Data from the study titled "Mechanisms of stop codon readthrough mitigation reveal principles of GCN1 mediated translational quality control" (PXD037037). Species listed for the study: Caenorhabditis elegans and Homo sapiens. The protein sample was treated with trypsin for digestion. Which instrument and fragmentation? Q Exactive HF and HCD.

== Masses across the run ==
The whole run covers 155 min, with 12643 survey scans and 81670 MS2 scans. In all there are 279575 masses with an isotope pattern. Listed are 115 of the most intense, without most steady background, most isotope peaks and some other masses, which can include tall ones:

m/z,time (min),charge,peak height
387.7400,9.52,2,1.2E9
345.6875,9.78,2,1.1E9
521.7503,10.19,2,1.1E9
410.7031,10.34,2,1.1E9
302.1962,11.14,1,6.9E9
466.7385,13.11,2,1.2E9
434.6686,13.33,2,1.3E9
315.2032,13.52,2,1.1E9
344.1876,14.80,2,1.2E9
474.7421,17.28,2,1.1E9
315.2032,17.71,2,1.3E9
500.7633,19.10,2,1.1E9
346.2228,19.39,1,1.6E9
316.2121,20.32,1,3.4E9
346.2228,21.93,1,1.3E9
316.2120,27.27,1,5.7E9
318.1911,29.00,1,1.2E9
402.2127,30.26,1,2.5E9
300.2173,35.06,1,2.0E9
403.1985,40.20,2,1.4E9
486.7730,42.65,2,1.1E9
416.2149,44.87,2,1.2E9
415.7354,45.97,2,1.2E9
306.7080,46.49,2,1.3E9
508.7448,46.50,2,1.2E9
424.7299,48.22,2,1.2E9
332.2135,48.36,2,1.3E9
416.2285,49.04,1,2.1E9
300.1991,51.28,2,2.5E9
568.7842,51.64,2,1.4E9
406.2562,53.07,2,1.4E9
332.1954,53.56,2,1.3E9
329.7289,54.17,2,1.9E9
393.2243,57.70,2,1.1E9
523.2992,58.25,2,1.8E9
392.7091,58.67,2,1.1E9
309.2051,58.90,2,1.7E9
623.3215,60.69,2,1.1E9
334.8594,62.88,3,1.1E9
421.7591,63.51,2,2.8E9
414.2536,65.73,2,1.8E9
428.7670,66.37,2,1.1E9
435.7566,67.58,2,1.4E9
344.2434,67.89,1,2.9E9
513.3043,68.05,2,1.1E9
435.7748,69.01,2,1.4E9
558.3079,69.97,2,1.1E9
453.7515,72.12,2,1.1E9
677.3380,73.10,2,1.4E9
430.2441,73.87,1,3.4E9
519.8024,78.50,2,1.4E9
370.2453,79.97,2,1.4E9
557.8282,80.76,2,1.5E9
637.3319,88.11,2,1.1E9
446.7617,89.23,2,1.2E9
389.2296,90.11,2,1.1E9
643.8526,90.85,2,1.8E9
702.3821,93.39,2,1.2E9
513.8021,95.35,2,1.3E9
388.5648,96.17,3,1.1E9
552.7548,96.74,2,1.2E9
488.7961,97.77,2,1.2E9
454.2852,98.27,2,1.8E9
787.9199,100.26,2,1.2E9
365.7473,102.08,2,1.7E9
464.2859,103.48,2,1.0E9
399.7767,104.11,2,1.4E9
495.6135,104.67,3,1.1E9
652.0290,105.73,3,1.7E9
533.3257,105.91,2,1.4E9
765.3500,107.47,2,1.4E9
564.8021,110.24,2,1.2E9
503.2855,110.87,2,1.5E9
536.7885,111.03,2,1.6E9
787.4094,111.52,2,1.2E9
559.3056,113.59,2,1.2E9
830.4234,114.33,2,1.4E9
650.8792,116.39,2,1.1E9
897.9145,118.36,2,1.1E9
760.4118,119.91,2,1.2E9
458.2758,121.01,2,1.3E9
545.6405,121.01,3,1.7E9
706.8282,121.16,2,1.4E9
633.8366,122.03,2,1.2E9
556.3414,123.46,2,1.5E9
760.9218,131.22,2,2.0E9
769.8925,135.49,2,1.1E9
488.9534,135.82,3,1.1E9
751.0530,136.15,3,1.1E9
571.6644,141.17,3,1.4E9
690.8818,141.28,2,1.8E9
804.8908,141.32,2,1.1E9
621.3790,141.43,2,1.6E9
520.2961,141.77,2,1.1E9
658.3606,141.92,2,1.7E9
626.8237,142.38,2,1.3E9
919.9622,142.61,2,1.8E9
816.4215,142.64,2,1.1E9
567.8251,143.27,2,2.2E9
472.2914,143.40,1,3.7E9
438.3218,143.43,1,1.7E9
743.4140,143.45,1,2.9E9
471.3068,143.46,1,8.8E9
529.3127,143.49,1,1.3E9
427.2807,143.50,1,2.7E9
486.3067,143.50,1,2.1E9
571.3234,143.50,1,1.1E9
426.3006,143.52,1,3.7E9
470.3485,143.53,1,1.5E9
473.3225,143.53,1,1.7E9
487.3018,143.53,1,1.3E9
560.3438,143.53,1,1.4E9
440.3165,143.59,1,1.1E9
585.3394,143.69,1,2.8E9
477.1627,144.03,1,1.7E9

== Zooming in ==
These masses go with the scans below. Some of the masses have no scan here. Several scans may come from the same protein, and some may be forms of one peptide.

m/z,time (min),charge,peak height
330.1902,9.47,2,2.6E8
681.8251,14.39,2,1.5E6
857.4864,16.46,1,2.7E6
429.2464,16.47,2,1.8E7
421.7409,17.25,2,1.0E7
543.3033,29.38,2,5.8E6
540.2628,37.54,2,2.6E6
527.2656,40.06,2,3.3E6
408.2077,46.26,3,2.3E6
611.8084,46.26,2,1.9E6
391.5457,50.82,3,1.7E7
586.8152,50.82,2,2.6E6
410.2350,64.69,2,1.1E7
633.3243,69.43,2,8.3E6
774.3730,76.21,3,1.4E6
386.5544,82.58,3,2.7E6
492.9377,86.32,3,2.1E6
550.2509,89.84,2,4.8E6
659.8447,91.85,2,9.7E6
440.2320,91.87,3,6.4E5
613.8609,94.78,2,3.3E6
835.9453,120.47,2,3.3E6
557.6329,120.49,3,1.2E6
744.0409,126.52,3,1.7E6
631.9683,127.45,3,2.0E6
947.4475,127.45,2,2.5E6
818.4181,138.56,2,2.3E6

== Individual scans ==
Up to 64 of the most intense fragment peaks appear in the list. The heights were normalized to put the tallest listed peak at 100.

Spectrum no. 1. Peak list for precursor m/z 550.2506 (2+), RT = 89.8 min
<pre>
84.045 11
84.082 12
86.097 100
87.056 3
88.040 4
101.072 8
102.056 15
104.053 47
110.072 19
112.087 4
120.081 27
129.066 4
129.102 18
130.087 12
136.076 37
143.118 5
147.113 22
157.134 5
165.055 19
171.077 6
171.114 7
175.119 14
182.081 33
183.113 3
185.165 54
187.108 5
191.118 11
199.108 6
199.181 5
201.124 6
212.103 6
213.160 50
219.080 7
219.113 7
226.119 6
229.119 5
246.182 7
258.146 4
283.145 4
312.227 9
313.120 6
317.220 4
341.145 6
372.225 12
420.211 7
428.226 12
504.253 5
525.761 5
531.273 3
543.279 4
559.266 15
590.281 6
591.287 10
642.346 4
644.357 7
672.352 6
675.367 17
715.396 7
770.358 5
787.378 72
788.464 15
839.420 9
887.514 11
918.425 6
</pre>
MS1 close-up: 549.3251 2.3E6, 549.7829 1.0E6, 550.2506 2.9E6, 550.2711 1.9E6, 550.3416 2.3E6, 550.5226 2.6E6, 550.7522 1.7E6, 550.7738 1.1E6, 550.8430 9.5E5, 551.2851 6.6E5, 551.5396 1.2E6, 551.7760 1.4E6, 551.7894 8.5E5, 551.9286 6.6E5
Ions assigned: 182.081: y1, 313.120: y2, 428.226: b4, 559.266: b5, 672.352: b6, 787.378: b7, 918.425: b8, 770.358: b7-17, 531.273: a5, 644.357: a6, 84.045: imm E-18, 86.097: imm L/I, 88.040: imm D, 102.056: imm E, 104.053: imm M, 112.087: imm R-17, 136.076: imm Y
Proposed peptides:
1. RAAEMLDMY	0.98
Protein: Mitochondrial import receptor subunit tomm-70 (tomm-70, Q02335)

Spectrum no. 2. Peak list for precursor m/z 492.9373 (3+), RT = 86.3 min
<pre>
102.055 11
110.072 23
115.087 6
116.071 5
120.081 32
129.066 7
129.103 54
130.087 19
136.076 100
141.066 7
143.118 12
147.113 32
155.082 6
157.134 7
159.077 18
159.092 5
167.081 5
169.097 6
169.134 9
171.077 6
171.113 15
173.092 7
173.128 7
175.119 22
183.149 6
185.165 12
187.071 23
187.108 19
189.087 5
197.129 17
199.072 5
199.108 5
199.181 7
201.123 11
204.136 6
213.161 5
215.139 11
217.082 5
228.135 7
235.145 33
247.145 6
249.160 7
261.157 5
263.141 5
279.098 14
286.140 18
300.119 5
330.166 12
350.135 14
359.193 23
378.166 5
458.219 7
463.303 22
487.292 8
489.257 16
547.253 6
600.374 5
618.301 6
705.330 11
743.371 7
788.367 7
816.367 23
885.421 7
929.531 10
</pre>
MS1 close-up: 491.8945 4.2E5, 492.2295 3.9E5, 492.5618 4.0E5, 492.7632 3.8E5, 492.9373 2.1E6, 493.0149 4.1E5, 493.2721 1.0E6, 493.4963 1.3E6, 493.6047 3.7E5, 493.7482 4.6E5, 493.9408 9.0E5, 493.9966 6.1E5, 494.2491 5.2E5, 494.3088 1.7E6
Ions assigned: 147.113: y1, 359.193: y3, 487.292: y4, 600.374: y5, 929.531: y8, 263.141: b2, 378.166: b3, 129.103: y1-18, 130.087: y1-17, 235.145: a2, 286.140: internal DAV, 330.166: internal ITD, 350.135: internal YDA, 136.076: imm Y
Proposed peptides:
1. VYDAVITDIKPDK	0.99
Protein: Chromo domain-containing protein (cec-7, Q9XWW0)

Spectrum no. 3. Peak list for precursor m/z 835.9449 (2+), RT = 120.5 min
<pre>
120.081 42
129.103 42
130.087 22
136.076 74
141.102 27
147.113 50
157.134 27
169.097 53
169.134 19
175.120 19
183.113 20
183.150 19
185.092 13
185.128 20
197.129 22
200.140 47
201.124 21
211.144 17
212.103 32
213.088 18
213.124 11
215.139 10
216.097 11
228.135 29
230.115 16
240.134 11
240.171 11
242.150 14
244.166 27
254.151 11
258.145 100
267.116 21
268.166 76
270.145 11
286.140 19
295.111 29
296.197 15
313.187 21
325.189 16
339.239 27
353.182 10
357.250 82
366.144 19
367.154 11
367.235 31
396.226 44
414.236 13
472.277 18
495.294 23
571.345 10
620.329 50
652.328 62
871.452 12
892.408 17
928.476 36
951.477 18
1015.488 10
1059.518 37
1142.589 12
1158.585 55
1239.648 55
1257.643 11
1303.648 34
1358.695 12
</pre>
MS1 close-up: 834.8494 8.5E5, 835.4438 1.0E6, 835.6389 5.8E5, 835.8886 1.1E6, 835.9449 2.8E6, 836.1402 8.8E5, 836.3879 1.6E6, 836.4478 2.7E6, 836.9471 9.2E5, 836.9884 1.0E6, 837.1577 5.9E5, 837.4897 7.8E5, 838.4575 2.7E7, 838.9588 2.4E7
Ions assigned: 147.113: y1, 357.250: y3, 472.277: y4, 571.345: y5, 871.452: y8, 928.476: y9, 1059.518: y10, 1158.585: y11, 1257.643: y12, 1358.695: y13, 185.128: b2, 313.187: b3, 414.236: b4, 129.103: y1-18, 130.087: y1-17, 339.239: y3-18, 1239.648: y12-18, 620.329: y12-18^2, 396.226: b4-18, 495.294: b5-18, 157.134: a2
Proposed peptides:
1. ALQTVVMGGQDVDPLK	0.99
Protein: Atypical kinase coq-8, mitochondrial (coq-8, Q18486)

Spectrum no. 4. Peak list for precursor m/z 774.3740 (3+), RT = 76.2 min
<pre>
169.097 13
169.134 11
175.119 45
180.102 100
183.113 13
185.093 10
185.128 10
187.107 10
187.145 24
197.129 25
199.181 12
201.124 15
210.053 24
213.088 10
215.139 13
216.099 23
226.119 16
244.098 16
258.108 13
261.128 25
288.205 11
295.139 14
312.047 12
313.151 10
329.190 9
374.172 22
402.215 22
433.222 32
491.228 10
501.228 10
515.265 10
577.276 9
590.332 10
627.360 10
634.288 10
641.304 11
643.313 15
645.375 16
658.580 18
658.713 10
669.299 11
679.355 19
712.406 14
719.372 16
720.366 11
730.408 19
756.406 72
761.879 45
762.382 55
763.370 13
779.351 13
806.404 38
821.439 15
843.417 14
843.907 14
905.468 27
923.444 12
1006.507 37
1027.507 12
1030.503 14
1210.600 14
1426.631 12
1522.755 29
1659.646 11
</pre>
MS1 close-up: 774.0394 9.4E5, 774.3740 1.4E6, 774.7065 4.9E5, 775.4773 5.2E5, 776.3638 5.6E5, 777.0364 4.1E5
Ions assigned: 590.332: y5, 719.372: y6, 806.404: y7, 905.468: y8, 1006.507: y9, 1210.600: y11, 1522.755: y15, 761.879: y15^2, 843.417: y16^2, 261.128: b2, 634.288: b6, 197.129: b2-64, 779.351: b7-18, 216.099: internal GSA, 313.151: internal PGSA, 762.382: y15^2 13C
Proposed peptides:
1. LM(ox)SQGTYPGSAGFTVSETGERK at M+2	0.90
Protein: Atypical kinase coq-8, mitochondrial (coq-8, Q18486)

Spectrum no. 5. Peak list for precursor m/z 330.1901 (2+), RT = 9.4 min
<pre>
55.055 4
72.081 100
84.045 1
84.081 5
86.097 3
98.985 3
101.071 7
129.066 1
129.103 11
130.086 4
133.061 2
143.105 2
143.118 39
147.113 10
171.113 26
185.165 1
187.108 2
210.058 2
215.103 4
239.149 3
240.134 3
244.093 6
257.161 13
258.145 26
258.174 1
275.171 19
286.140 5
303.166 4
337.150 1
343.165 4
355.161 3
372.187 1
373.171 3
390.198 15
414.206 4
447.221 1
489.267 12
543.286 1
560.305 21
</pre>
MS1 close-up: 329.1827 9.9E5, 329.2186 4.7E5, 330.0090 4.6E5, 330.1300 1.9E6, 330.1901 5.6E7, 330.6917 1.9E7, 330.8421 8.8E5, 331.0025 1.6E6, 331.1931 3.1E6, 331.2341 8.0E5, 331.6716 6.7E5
Ions assigned: none
Proposed peptides: unassigned

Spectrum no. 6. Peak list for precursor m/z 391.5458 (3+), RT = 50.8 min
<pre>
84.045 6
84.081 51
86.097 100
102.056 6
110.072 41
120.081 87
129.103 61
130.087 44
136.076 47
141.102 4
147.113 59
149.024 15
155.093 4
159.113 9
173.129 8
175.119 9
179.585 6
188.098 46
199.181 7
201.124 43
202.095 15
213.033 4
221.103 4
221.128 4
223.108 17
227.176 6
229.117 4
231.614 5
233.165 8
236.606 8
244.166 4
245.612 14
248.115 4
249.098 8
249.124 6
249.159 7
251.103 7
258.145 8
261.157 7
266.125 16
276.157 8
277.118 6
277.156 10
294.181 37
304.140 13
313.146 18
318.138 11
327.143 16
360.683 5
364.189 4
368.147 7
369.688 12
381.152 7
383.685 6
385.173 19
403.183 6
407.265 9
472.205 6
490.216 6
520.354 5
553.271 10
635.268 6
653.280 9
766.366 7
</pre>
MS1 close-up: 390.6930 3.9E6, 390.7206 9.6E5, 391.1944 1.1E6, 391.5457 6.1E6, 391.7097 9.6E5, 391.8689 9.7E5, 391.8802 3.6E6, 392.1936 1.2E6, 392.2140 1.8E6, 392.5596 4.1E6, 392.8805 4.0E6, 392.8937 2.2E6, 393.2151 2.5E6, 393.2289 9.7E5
Ions assigned: 147.113: y1, 294.181: y2, 407.265: y3, 520.354: y4, 266.125: b2, 403.183: b3, 202.095: b3^2, 490.216: b4, 245.612: b4^2, 653.280: b5, 327.143: b5^2, 766.366: b6, 383.685: b6^2, 129.103: y1-18, 130.087: y1-17, 277.156: y2-17, 248.115: b2-18, 249.098: b2-17, 385.173: b3-18, 472.205: b4-18, 236.606: b4-18^2, 635.268: b5-18, 318.138: b5-18^2, 199.181: internal II-28, 223.108: internal SY-28, 227.176: internal II, 251.103: internal SY, 364.189: internal SYI, 84.045: imm Q-17, 84.081: imm K-17, 86.097: imm L/I, 110.072: imm H, 120.081: imm F, 136.076: imm Y
Proposed peptides:
1. HQHSYIIFK	0.99
Protein: Actin-depolymerizing factor 2, isoform c (unc-60, Q07749)

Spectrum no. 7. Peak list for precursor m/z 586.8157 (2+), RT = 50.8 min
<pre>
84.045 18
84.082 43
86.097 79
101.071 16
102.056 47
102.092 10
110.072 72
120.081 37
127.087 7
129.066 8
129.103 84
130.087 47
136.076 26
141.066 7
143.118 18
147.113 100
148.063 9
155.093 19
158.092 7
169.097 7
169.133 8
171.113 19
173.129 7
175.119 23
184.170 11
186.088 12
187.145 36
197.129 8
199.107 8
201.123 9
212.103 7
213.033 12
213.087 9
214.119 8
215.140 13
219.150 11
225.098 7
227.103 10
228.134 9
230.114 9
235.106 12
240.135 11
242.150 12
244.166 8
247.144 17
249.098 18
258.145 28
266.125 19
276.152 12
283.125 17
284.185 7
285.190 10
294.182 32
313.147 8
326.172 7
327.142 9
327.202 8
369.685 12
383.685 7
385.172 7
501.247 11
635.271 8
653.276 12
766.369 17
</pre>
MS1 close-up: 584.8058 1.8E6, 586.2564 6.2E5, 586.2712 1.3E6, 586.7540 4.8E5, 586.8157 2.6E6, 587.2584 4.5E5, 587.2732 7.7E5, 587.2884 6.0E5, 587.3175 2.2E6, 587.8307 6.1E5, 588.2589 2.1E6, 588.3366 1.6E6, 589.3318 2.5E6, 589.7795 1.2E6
Same neutral mass as scan 6, at another charge and at about the same time. Recurring here: that scan's b2, b5, b5^2, b6, b6^2, y1 and y2.
Ions assigned: 147.113: y1, 294.182: y2, 266.125: b2, 653.276: b5, 327.142: b5^2, 766.369: b6, 383.685: b6^2, 129.103: y1-18, 130.087: y1-17, 249.098: b2-17, 385.172: b3-18, 635.271: b5-18, 225.098: internal HS, 501.247: internal HSYI, 84.045: imm Q-17, 84.082: imm K-17, 86.097: imm L/I, 101.071: imm Q, 110.072: imm H, 120.081: imm F, 136.076: imm Y
Proposed peptides:
1. HQHSYIIFK	0.99
Protein: Actin-depolymerizing factor 2, isoform c (unc-60, Q07749)

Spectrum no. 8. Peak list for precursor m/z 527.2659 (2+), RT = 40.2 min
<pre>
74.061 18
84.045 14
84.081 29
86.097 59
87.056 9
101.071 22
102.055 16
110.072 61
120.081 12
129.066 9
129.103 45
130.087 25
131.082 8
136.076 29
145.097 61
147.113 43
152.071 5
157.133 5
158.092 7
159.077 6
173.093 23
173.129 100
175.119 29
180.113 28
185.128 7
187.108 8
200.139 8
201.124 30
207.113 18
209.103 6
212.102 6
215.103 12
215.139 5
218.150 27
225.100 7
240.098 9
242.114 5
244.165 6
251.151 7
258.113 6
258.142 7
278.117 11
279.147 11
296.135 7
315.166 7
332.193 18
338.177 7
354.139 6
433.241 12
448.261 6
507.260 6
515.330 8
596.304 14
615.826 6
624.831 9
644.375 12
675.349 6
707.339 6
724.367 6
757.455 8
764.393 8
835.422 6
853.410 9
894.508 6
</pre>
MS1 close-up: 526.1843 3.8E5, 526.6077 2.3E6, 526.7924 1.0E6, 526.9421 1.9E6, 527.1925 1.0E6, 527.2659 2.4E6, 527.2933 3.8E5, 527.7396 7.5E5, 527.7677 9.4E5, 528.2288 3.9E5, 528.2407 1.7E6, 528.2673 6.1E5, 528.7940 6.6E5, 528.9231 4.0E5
Ions assigned: 147.113: y1, 218.150: y2, 332.193: y3, 433.241: y4, 596.304: y5, 724.367: y6, 853.410: y7, 201.124: b2, 129.103: y1-18, 130.087: y1-17, 200.139: y2-18, 315.166: y3-17, 707.339: y6-17, 173.129: a2, 74.061: imm T, 84.045: imm E-18, 84.081: imm K-17, 86.097: imm L/I, 87.056: imm N, 101.071: imm Q, 102.055: imm E, 136.076: imm Y
Proposed peptides:
1. SLEQYTNAK	0.99
Protein: Uncharacterized protein F44E2.9 (F44E2.9, Q9GQ63)

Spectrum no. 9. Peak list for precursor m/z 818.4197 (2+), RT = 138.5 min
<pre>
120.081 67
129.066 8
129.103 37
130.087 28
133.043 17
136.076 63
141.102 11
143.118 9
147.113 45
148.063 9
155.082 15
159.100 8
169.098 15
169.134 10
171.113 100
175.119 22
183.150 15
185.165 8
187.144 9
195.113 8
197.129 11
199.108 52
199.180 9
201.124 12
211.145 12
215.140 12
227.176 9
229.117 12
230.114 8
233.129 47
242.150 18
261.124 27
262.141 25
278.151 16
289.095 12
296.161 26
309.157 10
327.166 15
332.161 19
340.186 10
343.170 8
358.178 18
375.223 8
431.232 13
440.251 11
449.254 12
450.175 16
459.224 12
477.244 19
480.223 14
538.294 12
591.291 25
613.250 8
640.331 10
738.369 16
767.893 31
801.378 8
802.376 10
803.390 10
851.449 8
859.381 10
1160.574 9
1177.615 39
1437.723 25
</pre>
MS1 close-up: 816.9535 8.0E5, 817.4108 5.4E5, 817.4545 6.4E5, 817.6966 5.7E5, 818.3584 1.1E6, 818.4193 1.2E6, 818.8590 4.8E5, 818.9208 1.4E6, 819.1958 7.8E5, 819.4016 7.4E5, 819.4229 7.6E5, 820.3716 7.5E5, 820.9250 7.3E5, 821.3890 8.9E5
Ions assigned: 147.113: y1, 262.141: y2, 375.223: y3, 538.294: y4, 738.369: y6, 851.449: y7, 1177.615: y10, 1437.723: y12, 767.893: y13^2, 199.108: b2, 296.161: b3, 459.224: b4, 129.103: y1-18, 130.087: y1-17, 1160.574: y10-17, 278.151: b3-18, 171.113: a2, 431.232: a4, 195.113: internal PP, 201.124: internal LD-28, 229.117: internal LD, 230.114: internal TQ, 233.129: internal PY-28, 242.150: internal QI, 261.124: internal PY, 309.157: internal PTQ-18, 327.166: internal PTQ, 358.178: internal PPY, 440.251: internal PTQI, 640.331: internal PTQIAE, 136.076: imm Y
Proposed peptides:
1. TPPYPTQIAEYLDK	0.99
Protein: ATP-dependent Clp protease ATP-binding subunit clpX-like, mitochondrial (CELE_D2030.2, P90788)

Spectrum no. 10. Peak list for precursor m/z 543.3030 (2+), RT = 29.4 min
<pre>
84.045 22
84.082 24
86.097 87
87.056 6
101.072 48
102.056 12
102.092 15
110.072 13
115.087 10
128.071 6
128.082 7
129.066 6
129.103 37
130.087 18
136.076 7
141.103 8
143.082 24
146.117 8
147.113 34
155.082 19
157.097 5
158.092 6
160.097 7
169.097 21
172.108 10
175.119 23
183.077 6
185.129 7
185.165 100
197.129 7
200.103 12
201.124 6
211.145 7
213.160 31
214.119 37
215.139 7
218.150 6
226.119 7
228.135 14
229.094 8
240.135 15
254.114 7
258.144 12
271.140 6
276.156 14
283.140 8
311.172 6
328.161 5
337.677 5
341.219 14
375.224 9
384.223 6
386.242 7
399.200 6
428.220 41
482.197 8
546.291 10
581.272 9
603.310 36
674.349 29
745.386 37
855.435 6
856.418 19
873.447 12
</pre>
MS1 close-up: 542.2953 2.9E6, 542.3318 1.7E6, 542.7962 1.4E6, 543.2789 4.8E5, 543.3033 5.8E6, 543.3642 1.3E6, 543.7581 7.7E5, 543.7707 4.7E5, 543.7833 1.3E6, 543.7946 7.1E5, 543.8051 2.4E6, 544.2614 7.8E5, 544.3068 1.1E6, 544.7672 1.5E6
Ions assigned: 147.113: y1, 276.156: y2, 375.224: y3, 546.291: y5, 603.310: y6, 674.349: y7, 337.677: y7^2, 745.386: y8, 873.447: y9, 213.160: b2, 341.219: b3, 129.103: y1-18, 130.087: y1-17, 258.144: y2-18, 855.435: y9-18, 856.418: y9-17, 428.220: y9-18^2, 185.165: a2, 115.087: internal AA-28, 129.066: internal AG, 143.082: internal AA, 172.108: internal QA-28, 200.103: internal QA, 214.119: internal NV, 228.135: internal VQ, 229.094: internal GGN, 271.140: internal QAA, 328.161: internal QAAG, 84.045: imm E-18, 84.082: imm K-17, 86.097: imm L/I, 87.056: imm N, 101.072: imm Q, 102.056: imm E
Proposed peptides:
1. LVQAAGGNVEK	0.99
Protein: ATP-dependent Clp protease ATP-binding subunit clpX-like, mitochondrial (CELE_D2030.2, P90788)

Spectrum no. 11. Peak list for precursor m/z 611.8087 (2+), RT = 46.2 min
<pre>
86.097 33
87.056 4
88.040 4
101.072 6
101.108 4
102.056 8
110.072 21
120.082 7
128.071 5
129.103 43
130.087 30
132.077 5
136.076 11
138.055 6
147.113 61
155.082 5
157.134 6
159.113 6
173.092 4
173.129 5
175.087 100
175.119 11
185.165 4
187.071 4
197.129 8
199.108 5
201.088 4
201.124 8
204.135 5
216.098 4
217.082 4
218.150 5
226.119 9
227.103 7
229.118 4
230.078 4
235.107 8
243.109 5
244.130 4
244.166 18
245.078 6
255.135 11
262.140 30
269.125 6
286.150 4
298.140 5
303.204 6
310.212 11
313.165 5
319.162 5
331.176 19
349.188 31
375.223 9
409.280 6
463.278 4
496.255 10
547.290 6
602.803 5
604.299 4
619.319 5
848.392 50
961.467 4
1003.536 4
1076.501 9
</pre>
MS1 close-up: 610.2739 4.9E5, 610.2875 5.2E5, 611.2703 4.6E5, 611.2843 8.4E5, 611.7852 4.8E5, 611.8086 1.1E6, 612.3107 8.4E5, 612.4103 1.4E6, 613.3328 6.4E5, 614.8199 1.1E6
Ions assigned: 147.113: y1, 262.140: y2, 375.223: y3, 604.299: y6, 547.290: y10^2, 286.150: b2, 619.319: b5, 848.392: b8, 961.467: b9, 1076.501: b10, 129.103: y1-18, 130.087: y1-17, 244.130: y2-18, 269.125: b2-17, 102.056: a1, 602.803: prec-18^2, 230.078: internal GGD, 86.097: imm L/I, 88.040: imm D, 101.108: imm K, 136.076: imm Y
Proposed peptides:
1. ERYGIGGDIDK	0.99
Protein: Splicing factor 3B subunit 6-like protein (sftb-6, Q8ITY4)

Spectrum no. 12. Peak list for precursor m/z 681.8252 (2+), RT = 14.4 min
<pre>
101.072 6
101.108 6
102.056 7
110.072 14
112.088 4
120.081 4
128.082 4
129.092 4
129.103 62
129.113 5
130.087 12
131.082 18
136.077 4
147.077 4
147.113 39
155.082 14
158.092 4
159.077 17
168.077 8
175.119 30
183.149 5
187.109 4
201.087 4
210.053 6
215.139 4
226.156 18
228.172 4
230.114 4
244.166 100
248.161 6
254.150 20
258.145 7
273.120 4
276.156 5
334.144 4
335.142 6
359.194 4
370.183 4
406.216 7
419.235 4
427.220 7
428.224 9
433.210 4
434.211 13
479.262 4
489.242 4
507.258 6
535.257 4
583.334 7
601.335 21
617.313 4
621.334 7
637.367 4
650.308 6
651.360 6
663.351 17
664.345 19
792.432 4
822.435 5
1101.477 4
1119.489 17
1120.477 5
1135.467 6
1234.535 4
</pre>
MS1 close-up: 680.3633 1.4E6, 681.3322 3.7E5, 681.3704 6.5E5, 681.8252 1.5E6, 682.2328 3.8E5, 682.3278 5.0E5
Ions assigned: 147.113: y1, 244.166: y2, 359.194: y3, 1135.467: y11, 1234.535: y12, 228.172: b2, 1119.489: b11, 129.103: y1-18, 130.087: y1-17, 226.156: y2-18, 1101.477: b11-18, 101.108: a1, 102.056: imm E
Proposed peptides:
1. KVDESSSEAADPK	0.90
Protein: Chromo domain-containing protein (cec-7, Q9XWW0)

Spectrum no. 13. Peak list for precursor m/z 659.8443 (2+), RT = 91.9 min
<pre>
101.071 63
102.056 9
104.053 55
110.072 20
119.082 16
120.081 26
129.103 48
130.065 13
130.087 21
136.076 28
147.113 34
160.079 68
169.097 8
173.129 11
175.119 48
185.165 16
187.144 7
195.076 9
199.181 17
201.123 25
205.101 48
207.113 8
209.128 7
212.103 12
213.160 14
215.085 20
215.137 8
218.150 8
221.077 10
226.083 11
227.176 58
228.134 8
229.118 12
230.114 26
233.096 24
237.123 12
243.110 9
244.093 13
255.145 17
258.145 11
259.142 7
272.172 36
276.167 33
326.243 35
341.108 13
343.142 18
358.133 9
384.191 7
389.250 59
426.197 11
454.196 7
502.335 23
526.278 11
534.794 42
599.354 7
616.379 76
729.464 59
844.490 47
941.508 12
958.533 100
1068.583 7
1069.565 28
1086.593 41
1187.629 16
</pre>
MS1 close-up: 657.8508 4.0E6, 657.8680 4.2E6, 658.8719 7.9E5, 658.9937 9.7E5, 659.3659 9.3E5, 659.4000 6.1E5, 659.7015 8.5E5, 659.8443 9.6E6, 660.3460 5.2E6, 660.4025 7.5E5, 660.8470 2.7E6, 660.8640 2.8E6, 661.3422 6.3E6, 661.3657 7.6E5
Ions assigned: 175.119: y1, 276.167: y2, 389.250: y3, 502.335: y4, 616.379: y5, 729.464: y6, 844.490: y7, 958.533: y8, 1086.593: y9, 1187.629: y10, 233.096: b2, 259.142: y2-17, 599.354: y5-17, 941.508: y8-17, 1068.583: y9-18, 1069.565: y9-17, 534.794: y9-18^2, 215.085: b2-18, 343.142: b3-18, 205.101: a2, 187.144: internal LT-28, 199.181: internal IL-28, 201.123: internal DI-28, 212.103: internal TQ-18, 215.137: internal LT, 227.176: internal IL, 228.134: internal IN, 229.118: internal DI, 230.114: internal TQ, 243.110: internal QN, 101.071: imm Q, 104.053: imm M
Proposed peptides:
1. MTQNDINILTR	0.99
Protein: Proteasome subunit beta type-1 (pbs-6, P34286)

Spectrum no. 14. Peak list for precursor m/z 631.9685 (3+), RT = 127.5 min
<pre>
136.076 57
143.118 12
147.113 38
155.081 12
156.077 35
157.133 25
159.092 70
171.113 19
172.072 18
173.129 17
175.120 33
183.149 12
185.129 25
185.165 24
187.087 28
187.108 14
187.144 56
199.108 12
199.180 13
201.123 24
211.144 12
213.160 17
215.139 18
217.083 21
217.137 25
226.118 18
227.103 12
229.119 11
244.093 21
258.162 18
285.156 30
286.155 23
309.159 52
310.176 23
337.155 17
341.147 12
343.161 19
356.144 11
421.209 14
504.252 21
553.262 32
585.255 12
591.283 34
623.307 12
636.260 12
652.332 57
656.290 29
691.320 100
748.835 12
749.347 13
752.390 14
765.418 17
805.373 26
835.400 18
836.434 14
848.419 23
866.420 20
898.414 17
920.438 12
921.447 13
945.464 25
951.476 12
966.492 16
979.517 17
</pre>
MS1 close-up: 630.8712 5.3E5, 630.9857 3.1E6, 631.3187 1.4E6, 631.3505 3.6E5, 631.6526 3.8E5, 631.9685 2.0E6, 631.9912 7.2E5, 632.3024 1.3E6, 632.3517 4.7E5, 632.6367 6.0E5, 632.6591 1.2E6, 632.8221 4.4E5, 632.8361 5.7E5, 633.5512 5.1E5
Ions assigned: 147.113: y1, 310.176: y2, 553.262: y4, 652.332: y5, 765.418: y6, 951.476: y8, 199.108: b2, 585.255: b5, 656.290: b6, 421.209: y3-17, 171.113: a2, 343.161: internal VDQ, 356.144: internal PEE, 136.076: imm Y, 159.092: imm W
Proposed peptides:
1. TPEEQAWTDAIVDQYK	0.99
Protein: glutathione transferase (gst-27, Q9NAB3)

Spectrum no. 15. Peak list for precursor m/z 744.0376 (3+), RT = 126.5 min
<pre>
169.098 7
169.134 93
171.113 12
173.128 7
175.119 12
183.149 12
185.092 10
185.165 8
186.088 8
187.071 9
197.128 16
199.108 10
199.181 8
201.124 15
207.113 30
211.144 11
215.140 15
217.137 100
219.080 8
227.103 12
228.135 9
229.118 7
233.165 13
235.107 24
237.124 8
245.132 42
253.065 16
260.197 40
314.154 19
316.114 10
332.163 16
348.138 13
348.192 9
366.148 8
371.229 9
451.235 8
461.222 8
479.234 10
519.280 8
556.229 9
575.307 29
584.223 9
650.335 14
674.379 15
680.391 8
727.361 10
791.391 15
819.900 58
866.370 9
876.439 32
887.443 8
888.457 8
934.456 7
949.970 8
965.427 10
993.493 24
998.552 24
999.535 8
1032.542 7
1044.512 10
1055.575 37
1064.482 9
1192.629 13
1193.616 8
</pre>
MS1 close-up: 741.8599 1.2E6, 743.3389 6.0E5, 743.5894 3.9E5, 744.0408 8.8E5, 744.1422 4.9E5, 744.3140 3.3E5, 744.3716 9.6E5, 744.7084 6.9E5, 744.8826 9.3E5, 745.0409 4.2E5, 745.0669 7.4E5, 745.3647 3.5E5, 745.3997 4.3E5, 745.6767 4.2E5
Ions assigned: 260.197: y2, 575.307: y5, 674.379: y6, 998.552: y10, 1055.575: y11, 1192.629: y12, 727.361: y14^2, 791.391: y16^2, 819.900: y17^2, 876.439: y18^2, 949.970: y19^2, 993.493: y20^2, 245.132: b2, 332.163: b3, 479.234: b4, 371.229: y3-18, 519.280: y11-18^2, 314.154: b3-18, 461.222: b4-18, 217.137: a2, 451.235: a4, 171.113: internal IG, 186.088: internal GGA, 187.071: internal GE, 207.113: internal SF-28, 219.080: internal MS, 228.135: internal IGG, 235.107: internal SF, 316.114: internal GEE, 348.138: internal MSF-18, 348.192: internal SFI, 366.148: internal MSF
Proposed peptides:
1. IMSFIGGAC(cam)THGPGAVVGEELK	0.99
Protein: Protein transport protein SEC23 (sec-23, Q9U2Z1)

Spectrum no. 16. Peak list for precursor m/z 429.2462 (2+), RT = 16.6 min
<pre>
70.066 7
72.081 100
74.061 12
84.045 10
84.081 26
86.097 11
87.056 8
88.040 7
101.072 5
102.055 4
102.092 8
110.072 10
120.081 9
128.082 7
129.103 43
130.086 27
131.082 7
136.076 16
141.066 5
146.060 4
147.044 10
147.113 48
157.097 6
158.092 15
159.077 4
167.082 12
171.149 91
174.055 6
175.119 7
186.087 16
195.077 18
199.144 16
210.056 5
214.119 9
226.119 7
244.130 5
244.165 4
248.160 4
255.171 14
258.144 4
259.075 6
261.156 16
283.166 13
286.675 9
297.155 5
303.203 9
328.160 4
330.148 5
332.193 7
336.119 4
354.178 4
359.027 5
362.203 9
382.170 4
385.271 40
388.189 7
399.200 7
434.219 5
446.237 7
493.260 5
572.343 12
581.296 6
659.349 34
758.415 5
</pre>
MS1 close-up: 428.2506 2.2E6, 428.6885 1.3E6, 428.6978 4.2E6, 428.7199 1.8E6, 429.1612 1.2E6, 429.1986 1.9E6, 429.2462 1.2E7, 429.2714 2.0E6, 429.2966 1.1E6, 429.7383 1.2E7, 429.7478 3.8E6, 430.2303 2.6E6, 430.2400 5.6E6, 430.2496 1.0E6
Ions assigned: 147.113: y1, 261.156: y2, 332.193: y3, 446.237: y4, 659.349: y7, 758.415: y8, 199.144: b2, 129.103: y1-18, 130.086: y1-17, 244.130: y2-17, 171.149: a2, 157.097: internal VG, 158.092: internal NA-28, 186.087: internal NA, 214.119: internal VN, 328.160: internal GGVN, 399.200: internal VNAN, 72.081: imm V, 84.081: imm K-17, 87.056: imm N
Proposed peptides:
1. VVGGVNANK	0.99
Protein: Succinate--CoA ligase [ADP/GDP-forming] subunit alpha, mitochondrial (sucl-1, P53596)

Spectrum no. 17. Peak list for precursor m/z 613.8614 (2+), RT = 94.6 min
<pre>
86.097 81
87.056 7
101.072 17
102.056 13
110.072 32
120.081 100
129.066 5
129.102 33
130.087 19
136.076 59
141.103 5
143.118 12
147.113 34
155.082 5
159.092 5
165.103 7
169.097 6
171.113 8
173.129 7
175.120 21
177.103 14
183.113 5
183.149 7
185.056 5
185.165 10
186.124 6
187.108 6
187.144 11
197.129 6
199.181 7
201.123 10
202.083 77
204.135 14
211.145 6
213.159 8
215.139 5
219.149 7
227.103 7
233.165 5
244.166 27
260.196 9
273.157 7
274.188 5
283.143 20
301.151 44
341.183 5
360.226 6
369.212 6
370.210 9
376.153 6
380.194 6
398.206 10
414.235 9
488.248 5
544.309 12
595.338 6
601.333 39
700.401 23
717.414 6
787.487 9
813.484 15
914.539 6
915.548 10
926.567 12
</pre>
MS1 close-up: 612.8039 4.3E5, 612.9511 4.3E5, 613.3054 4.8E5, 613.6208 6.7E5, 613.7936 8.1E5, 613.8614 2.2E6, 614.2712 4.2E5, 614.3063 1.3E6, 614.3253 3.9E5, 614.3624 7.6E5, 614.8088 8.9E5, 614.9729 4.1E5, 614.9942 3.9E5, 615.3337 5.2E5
Ions assigned: 147.113: y1, 204.135: y2, 360.226: y4, 544.309: y6, 601.333: y7, 700.401: y8, 813.484: y9, 926.567: y10, 202.083: b2, 301.151: b3, 414.235: b4, 129.102: y1-18, 130.087: y1-17, 186.124: y2-18, 187.108: y2-17, 185.056: b2-17, 283.143: b3-18, 273.157: a3, 155.082: internal GP, 185.165: internal VL-28, 213.159: internal VL, 341.183: internal VGPS, 398.206: internal PSGVG, 86.097: imm L/I, 87.056: imm N
Proposed peptides:
1. SNVLLVGPSGVGK	0.99
Protein: ATP-dependent Clp protease ATP-binding subunit clpX-like, mitochondrial (CELE_D2030.2, P90788)

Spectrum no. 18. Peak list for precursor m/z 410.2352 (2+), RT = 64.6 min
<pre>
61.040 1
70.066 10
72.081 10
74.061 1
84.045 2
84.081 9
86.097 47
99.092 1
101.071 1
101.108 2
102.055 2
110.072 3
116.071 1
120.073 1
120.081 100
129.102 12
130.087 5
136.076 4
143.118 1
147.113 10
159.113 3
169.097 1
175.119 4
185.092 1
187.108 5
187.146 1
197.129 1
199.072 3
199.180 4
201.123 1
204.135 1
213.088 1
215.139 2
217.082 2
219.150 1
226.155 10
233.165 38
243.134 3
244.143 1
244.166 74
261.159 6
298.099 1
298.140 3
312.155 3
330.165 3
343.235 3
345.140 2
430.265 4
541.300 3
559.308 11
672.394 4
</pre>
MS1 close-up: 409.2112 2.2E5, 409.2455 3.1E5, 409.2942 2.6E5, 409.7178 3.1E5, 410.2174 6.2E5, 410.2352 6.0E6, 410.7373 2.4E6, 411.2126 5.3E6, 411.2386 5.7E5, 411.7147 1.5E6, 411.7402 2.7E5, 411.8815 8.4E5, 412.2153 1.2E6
Ions assigned: 147.113: y1, 244.166: y2, 343.235: y3, 430.265: y4, 559.308: y5, 672.394: y6, 261.159: b2, 129.102: y1-18, 130.087: y1-17, 226.155: y2-18, 541.300: y5-18, 233.165: a2, 159.113: internal SV-28, 169.097: internal SV-18, 187.108: internal SV, 197.129: internal VP, 199.072: internal ES-18, 215.139: internal LE-28, 217.082: internal ES, 243.134: internal LE, 312.155: internal LES-18, 330.165: internal LES, 70.066: imm P, 72.081: imm V, 84.045: imm E-18, 84.081: imm K-17, 86.097: imm L/I, 101.108: imm K, 102.055: imm E, 120.081: imm F
Proposed peptides:
1. FLESVPK	0.99
Protein: Mitochondrial import receptor subunit tomm-70 (tomm-70, Q02335)

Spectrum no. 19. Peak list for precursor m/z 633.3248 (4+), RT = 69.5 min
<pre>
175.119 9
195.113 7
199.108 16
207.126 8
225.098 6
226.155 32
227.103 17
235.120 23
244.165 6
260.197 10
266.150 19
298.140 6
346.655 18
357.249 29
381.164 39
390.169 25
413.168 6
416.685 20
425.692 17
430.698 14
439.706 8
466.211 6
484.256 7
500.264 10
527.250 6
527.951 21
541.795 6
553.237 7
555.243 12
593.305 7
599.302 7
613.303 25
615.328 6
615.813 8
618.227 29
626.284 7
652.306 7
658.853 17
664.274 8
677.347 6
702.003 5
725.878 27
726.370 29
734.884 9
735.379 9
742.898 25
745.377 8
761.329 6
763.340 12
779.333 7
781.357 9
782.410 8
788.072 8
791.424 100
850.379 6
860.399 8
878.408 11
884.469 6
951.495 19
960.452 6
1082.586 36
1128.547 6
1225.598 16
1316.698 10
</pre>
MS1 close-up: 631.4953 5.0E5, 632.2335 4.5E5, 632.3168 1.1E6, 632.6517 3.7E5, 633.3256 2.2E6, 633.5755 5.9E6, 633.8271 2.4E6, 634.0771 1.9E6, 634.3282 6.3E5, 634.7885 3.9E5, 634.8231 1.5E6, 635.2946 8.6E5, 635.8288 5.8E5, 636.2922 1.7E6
Ions assigned: none
Proposed peptides: no confident match

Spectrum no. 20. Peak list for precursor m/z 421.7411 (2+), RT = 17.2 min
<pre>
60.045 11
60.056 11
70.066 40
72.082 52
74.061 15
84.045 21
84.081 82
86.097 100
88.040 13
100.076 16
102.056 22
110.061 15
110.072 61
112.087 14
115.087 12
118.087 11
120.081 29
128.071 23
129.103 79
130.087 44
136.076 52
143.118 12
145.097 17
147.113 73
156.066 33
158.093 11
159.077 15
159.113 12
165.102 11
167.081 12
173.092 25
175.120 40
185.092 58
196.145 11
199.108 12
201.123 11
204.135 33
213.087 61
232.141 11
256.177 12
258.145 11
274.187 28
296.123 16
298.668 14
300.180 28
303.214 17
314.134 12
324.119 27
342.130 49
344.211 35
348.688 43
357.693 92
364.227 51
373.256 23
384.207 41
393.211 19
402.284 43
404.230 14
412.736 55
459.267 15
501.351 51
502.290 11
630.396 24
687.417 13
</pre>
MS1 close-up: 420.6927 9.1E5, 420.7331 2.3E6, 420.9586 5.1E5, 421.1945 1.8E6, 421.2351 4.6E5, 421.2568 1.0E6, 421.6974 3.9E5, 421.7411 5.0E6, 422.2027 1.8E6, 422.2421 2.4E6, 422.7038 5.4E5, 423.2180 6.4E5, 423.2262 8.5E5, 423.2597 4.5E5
Ions assigned: none
Proposed peptides: no reliable match

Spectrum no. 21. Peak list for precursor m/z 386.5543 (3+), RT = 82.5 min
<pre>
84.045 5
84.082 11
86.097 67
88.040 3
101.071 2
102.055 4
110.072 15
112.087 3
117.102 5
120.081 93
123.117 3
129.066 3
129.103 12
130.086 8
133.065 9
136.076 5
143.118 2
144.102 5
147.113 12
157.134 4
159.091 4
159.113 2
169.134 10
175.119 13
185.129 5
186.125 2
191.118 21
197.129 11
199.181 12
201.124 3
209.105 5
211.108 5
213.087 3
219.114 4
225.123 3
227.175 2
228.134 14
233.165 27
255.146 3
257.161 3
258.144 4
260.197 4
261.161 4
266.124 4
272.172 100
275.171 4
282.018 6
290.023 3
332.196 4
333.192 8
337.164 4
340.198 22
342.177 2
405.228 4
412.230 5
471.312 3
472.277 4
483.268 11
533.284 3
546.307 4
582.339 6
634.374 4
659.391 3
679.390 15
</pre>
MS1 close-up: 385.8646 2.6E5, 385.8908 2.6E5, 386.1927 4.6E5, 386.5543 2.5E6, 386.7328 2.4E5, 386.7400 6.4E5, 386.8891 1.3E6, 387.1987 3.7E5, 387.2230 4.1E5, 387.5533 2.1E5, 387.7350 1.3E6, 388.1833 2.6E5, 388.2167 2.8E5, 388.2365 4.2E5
Ions assigned: 147.113: y1, 275.171: y2, 412.230: y3, 483.268: y4, 582.339: y5, 679.390: y6, 340.198: y6^2, 261.161: b2, 332.196: b3, 129.103: y1-18, 130.086: y1-17, 257.161: y2-18, 258.144: y2-17, 233.165: a2, 157.134: internal IA-28, 169.134: internal PV-28, 185.129: internal IA, 191.118: internal AF-28, 197.129: internal PV, 209.105: internal AH, 219.114: internal AF, 266.124: internal HQ, 337.164: internal AHQ, 405.228: internal PVAH, 533.284: internal PVAHQ, 84.045: imm Q-17, 84.082: imm K-17, 86.097: imm L/I, 101.071: imm Q, 110.072: imm H, 120.081: imm F
Proposed peptides:
1. FIAFPVAHQK	0.99
Protein: Dihydroxyacetone phosphate acyltransferase (acl-7, G5EFP8)

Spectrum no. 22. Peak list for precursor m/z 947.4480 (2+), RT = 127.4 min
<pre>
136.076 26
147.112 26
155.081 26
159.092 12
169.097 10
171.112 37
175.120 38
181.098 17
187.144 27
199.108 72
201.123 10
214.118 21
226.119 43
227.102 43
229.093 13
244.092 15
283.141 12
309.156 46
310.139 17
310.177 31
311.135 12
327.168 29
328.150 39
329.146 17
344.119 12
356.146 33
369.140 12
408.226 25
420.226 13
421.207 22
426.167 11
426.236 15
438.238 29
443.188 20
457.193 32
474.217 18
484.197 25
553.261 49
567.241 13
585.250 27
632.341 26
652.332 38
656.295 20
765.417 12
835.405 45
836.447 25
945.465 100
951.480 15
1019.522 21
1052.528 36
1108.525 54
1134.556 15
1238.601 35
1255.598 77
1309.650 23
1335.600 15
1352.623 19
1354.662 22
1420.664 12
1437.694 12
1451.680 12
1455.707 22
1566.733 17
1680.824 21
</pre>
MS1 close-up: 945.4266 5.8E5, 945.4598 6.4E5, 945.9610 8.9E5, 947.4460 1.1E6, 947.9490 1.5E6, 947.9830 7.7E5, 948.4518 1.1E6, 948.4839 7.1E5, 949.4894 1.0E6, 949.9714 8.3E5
Same neutral mass as scan 14, in a different charge state and at about the same time. Recurring here: that scan's b5, b6, y1, y2, y4, y5, y6 and y8.
Ions assigned: 147.112: y1, 310.177: y2, 438.238: y3, 553.261: y4, 652.332: y5, 765.417: y6, 836.447: y7, 951.480: y8, 1052.528: y9, 1238.601: y10, 1309.650: y11, 1437.694: y12, 1566.733: y13, 199.108: b2, 328.150: b3, 457.193: b4, 585.250: b5, 656.295: b6, 420.226: y3-18, 421.207: y3-17, 1420.664: y12-17, 181.098: b2-18, 310.139: b3-18, 567.241: b5-18, 171.112: a2, 227.102: internal PE, 244.092: internal DQ, 311.135: internal EQA-18, 329.146: internal EQA, 356.146: internal PEE, 136.076: imm Y, 159.092: imm W
Proposed peptides:
1. TPEEQAWTDAIVDQYK	0.99
Protein: glutathione transferase (gst-27, Q9NAB3)
Probable second peptide in the scan: TIPGATVFYPTDAVSAER/2 at m/z 947.98, with 175.120: y1, 632.341: y6, 945.465: y9, 1108.525: y10, 1255.598: y11, 1354.662: y12, 1455.707: y13, 1680.824: y16

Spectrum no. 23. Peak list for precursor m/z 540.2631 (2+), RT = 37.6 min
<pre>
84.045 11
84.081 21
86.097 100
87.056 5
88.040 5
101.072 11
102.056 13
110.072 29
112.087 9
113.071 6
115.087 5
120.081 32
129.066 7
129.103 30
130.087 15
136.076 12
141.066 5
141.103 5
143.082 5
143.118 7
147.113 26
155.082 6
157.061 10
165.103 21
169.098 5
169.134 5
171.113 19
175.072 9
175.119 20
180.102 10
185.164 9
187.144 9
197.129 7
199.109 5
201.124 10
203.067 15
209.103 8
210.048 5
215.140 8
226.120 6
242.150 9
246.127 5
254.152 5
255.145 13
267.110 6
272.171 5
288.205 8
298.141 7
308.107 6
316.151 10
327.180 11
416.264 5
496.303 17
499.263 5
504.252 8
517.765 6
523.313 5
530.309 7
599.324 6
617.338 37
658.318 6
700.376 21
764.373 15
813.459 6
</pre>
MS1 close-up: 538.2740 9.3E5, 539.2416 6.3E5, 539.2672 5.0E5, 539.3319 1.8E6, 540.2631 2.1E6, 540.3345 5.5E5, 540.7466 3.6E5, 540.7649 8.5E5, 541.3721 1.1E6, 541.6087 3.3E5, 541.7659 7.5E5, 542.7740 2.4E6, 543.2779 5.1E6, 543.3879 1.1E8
Ions assigned: 288.205: y2, 416.264: y3, 530.309: y4, 617.338: y5, 764.373: y6, 203.067: b2, 316.151: b3, 599.324: y5-18, 700.376: y6-64, 813.459: y7-64, 298.141: b3-18, 175.072: a2, 84.045: imm Q-17, 86.097: imm L/I, 87.056: imm N, 88.040: imm D, 101.072: imm Q, 112.087: imm R-17
Proposed peptides:
1. SDLM(ox)SNQRI	0.99
Protein: Actin-depolymerizing factor 2, isoform c (unc-60, Q07749) (or a close relative)

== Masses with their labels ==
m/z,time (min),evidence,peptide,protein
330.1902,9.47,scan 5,unassigned,-
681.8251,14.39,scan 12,KVDESSSEAADPK,cec-7
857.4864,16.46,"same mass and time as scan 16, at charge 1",VVGGVNANK,sucl-1
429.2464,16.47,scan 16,VVGGVNANK,sucl-1
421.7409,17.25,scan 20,unassigned,-
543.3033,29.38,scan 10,LVQAAGGNVEK,"ATP-dependent Clp protease ATP-binding subunit clpX-like, mitochondrial (P90788)"
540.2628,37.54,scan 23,SDLM(ox)SNQRI,unc-60 (or a close relative)
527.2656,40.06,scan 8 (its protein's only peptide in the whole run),SLEQYTNAK,F44E2.9 (rests on one peptide)
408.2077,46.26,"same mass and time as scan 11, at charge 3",ERYGIGGDIDK,sftb-6
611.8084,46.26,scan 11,ERYGIGGDIDK,sftb-6
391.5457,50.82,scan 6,HQHSYIIFK,unc-60
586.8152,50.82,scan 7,HQHSYIIFK,unc-60
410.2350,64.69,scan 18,FLESVPK,tomm-70
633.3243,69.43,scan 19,unassigned,-
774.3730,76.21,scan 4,LM(ox)SQGTYPGSAGFTVSETGERK at M+2,coq-8
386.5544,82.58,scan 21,FIAFPVAHQK,acl-7
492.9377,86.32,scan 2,VYDAVITDIKPDK,cec-7
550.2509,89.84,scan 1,RAAEMLDMY,tomm-70
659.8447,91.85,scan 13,MTQNDINILTR,pbs-6
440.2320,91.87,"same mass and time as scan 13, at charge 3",MTQNDINILTR,pbs-6
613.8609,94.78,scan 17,SNVLLVGPSGVGK,"ATP-dependent Clp protease ATP-binding subunit clpX-like, mitochondrial (P90788)"
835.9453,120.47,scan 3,ALQTVVMGGQDVDPLK,coq-8
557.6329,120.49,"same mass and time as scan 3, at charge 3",ALQTVVMGGQDVDPLK,coq-8
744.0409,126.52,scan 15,IMSFIGGAC(cam)THGPGAVVGEELK,sec-23
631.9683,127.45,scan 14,TPEEQAWTDAIVDQYK,gst-27
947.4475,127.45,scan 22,TPEEQAWTDAIVDQYK,gst-27
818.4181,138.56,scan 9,TPPYPTQIAEYLDK,"ATP-dependent Clp protease ATP-binding subunit clpX-like, mitochondrial (P90788)"

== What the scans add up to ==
- Scans 1 and 18: 2 peptides of Mitochondrial import receptor subunit tomm-70 (tomm-70, Q02335). These scans cover residues 318-324 and 561-569 of its 569 residues.
- Scans 2 and 12: 2 peptides of Chromo domain-containing protein (cec-7, Q9XWW0). These scans cover residues 127-139 and 339-351 of its 499 residues.
- Scans 3 and 4: 2 peptides of Atypical kinase coq-8, mitochondrial (coq-8, Q18486). These scans cover residues 48-63 and 100-121 of its 755 residues.
- Scans 6, 7 and 23: 2 peptides of Actin-depolymerizing factor 2, isoform c (unc-60, Q07749). These scans cover residues 22-30 and 144-152 of its 152 residues. 1 of the peptides could also come from a close relative.
- Scans 9, 10 and 17: 3 peptides of ATP-dependent Clp protease ATP-binding subunit clpX-like, mitochondrial (CELE_D2030.2, P90788). These scans cover residues 126-139, 258-270 and 310-320 of its 586 residues.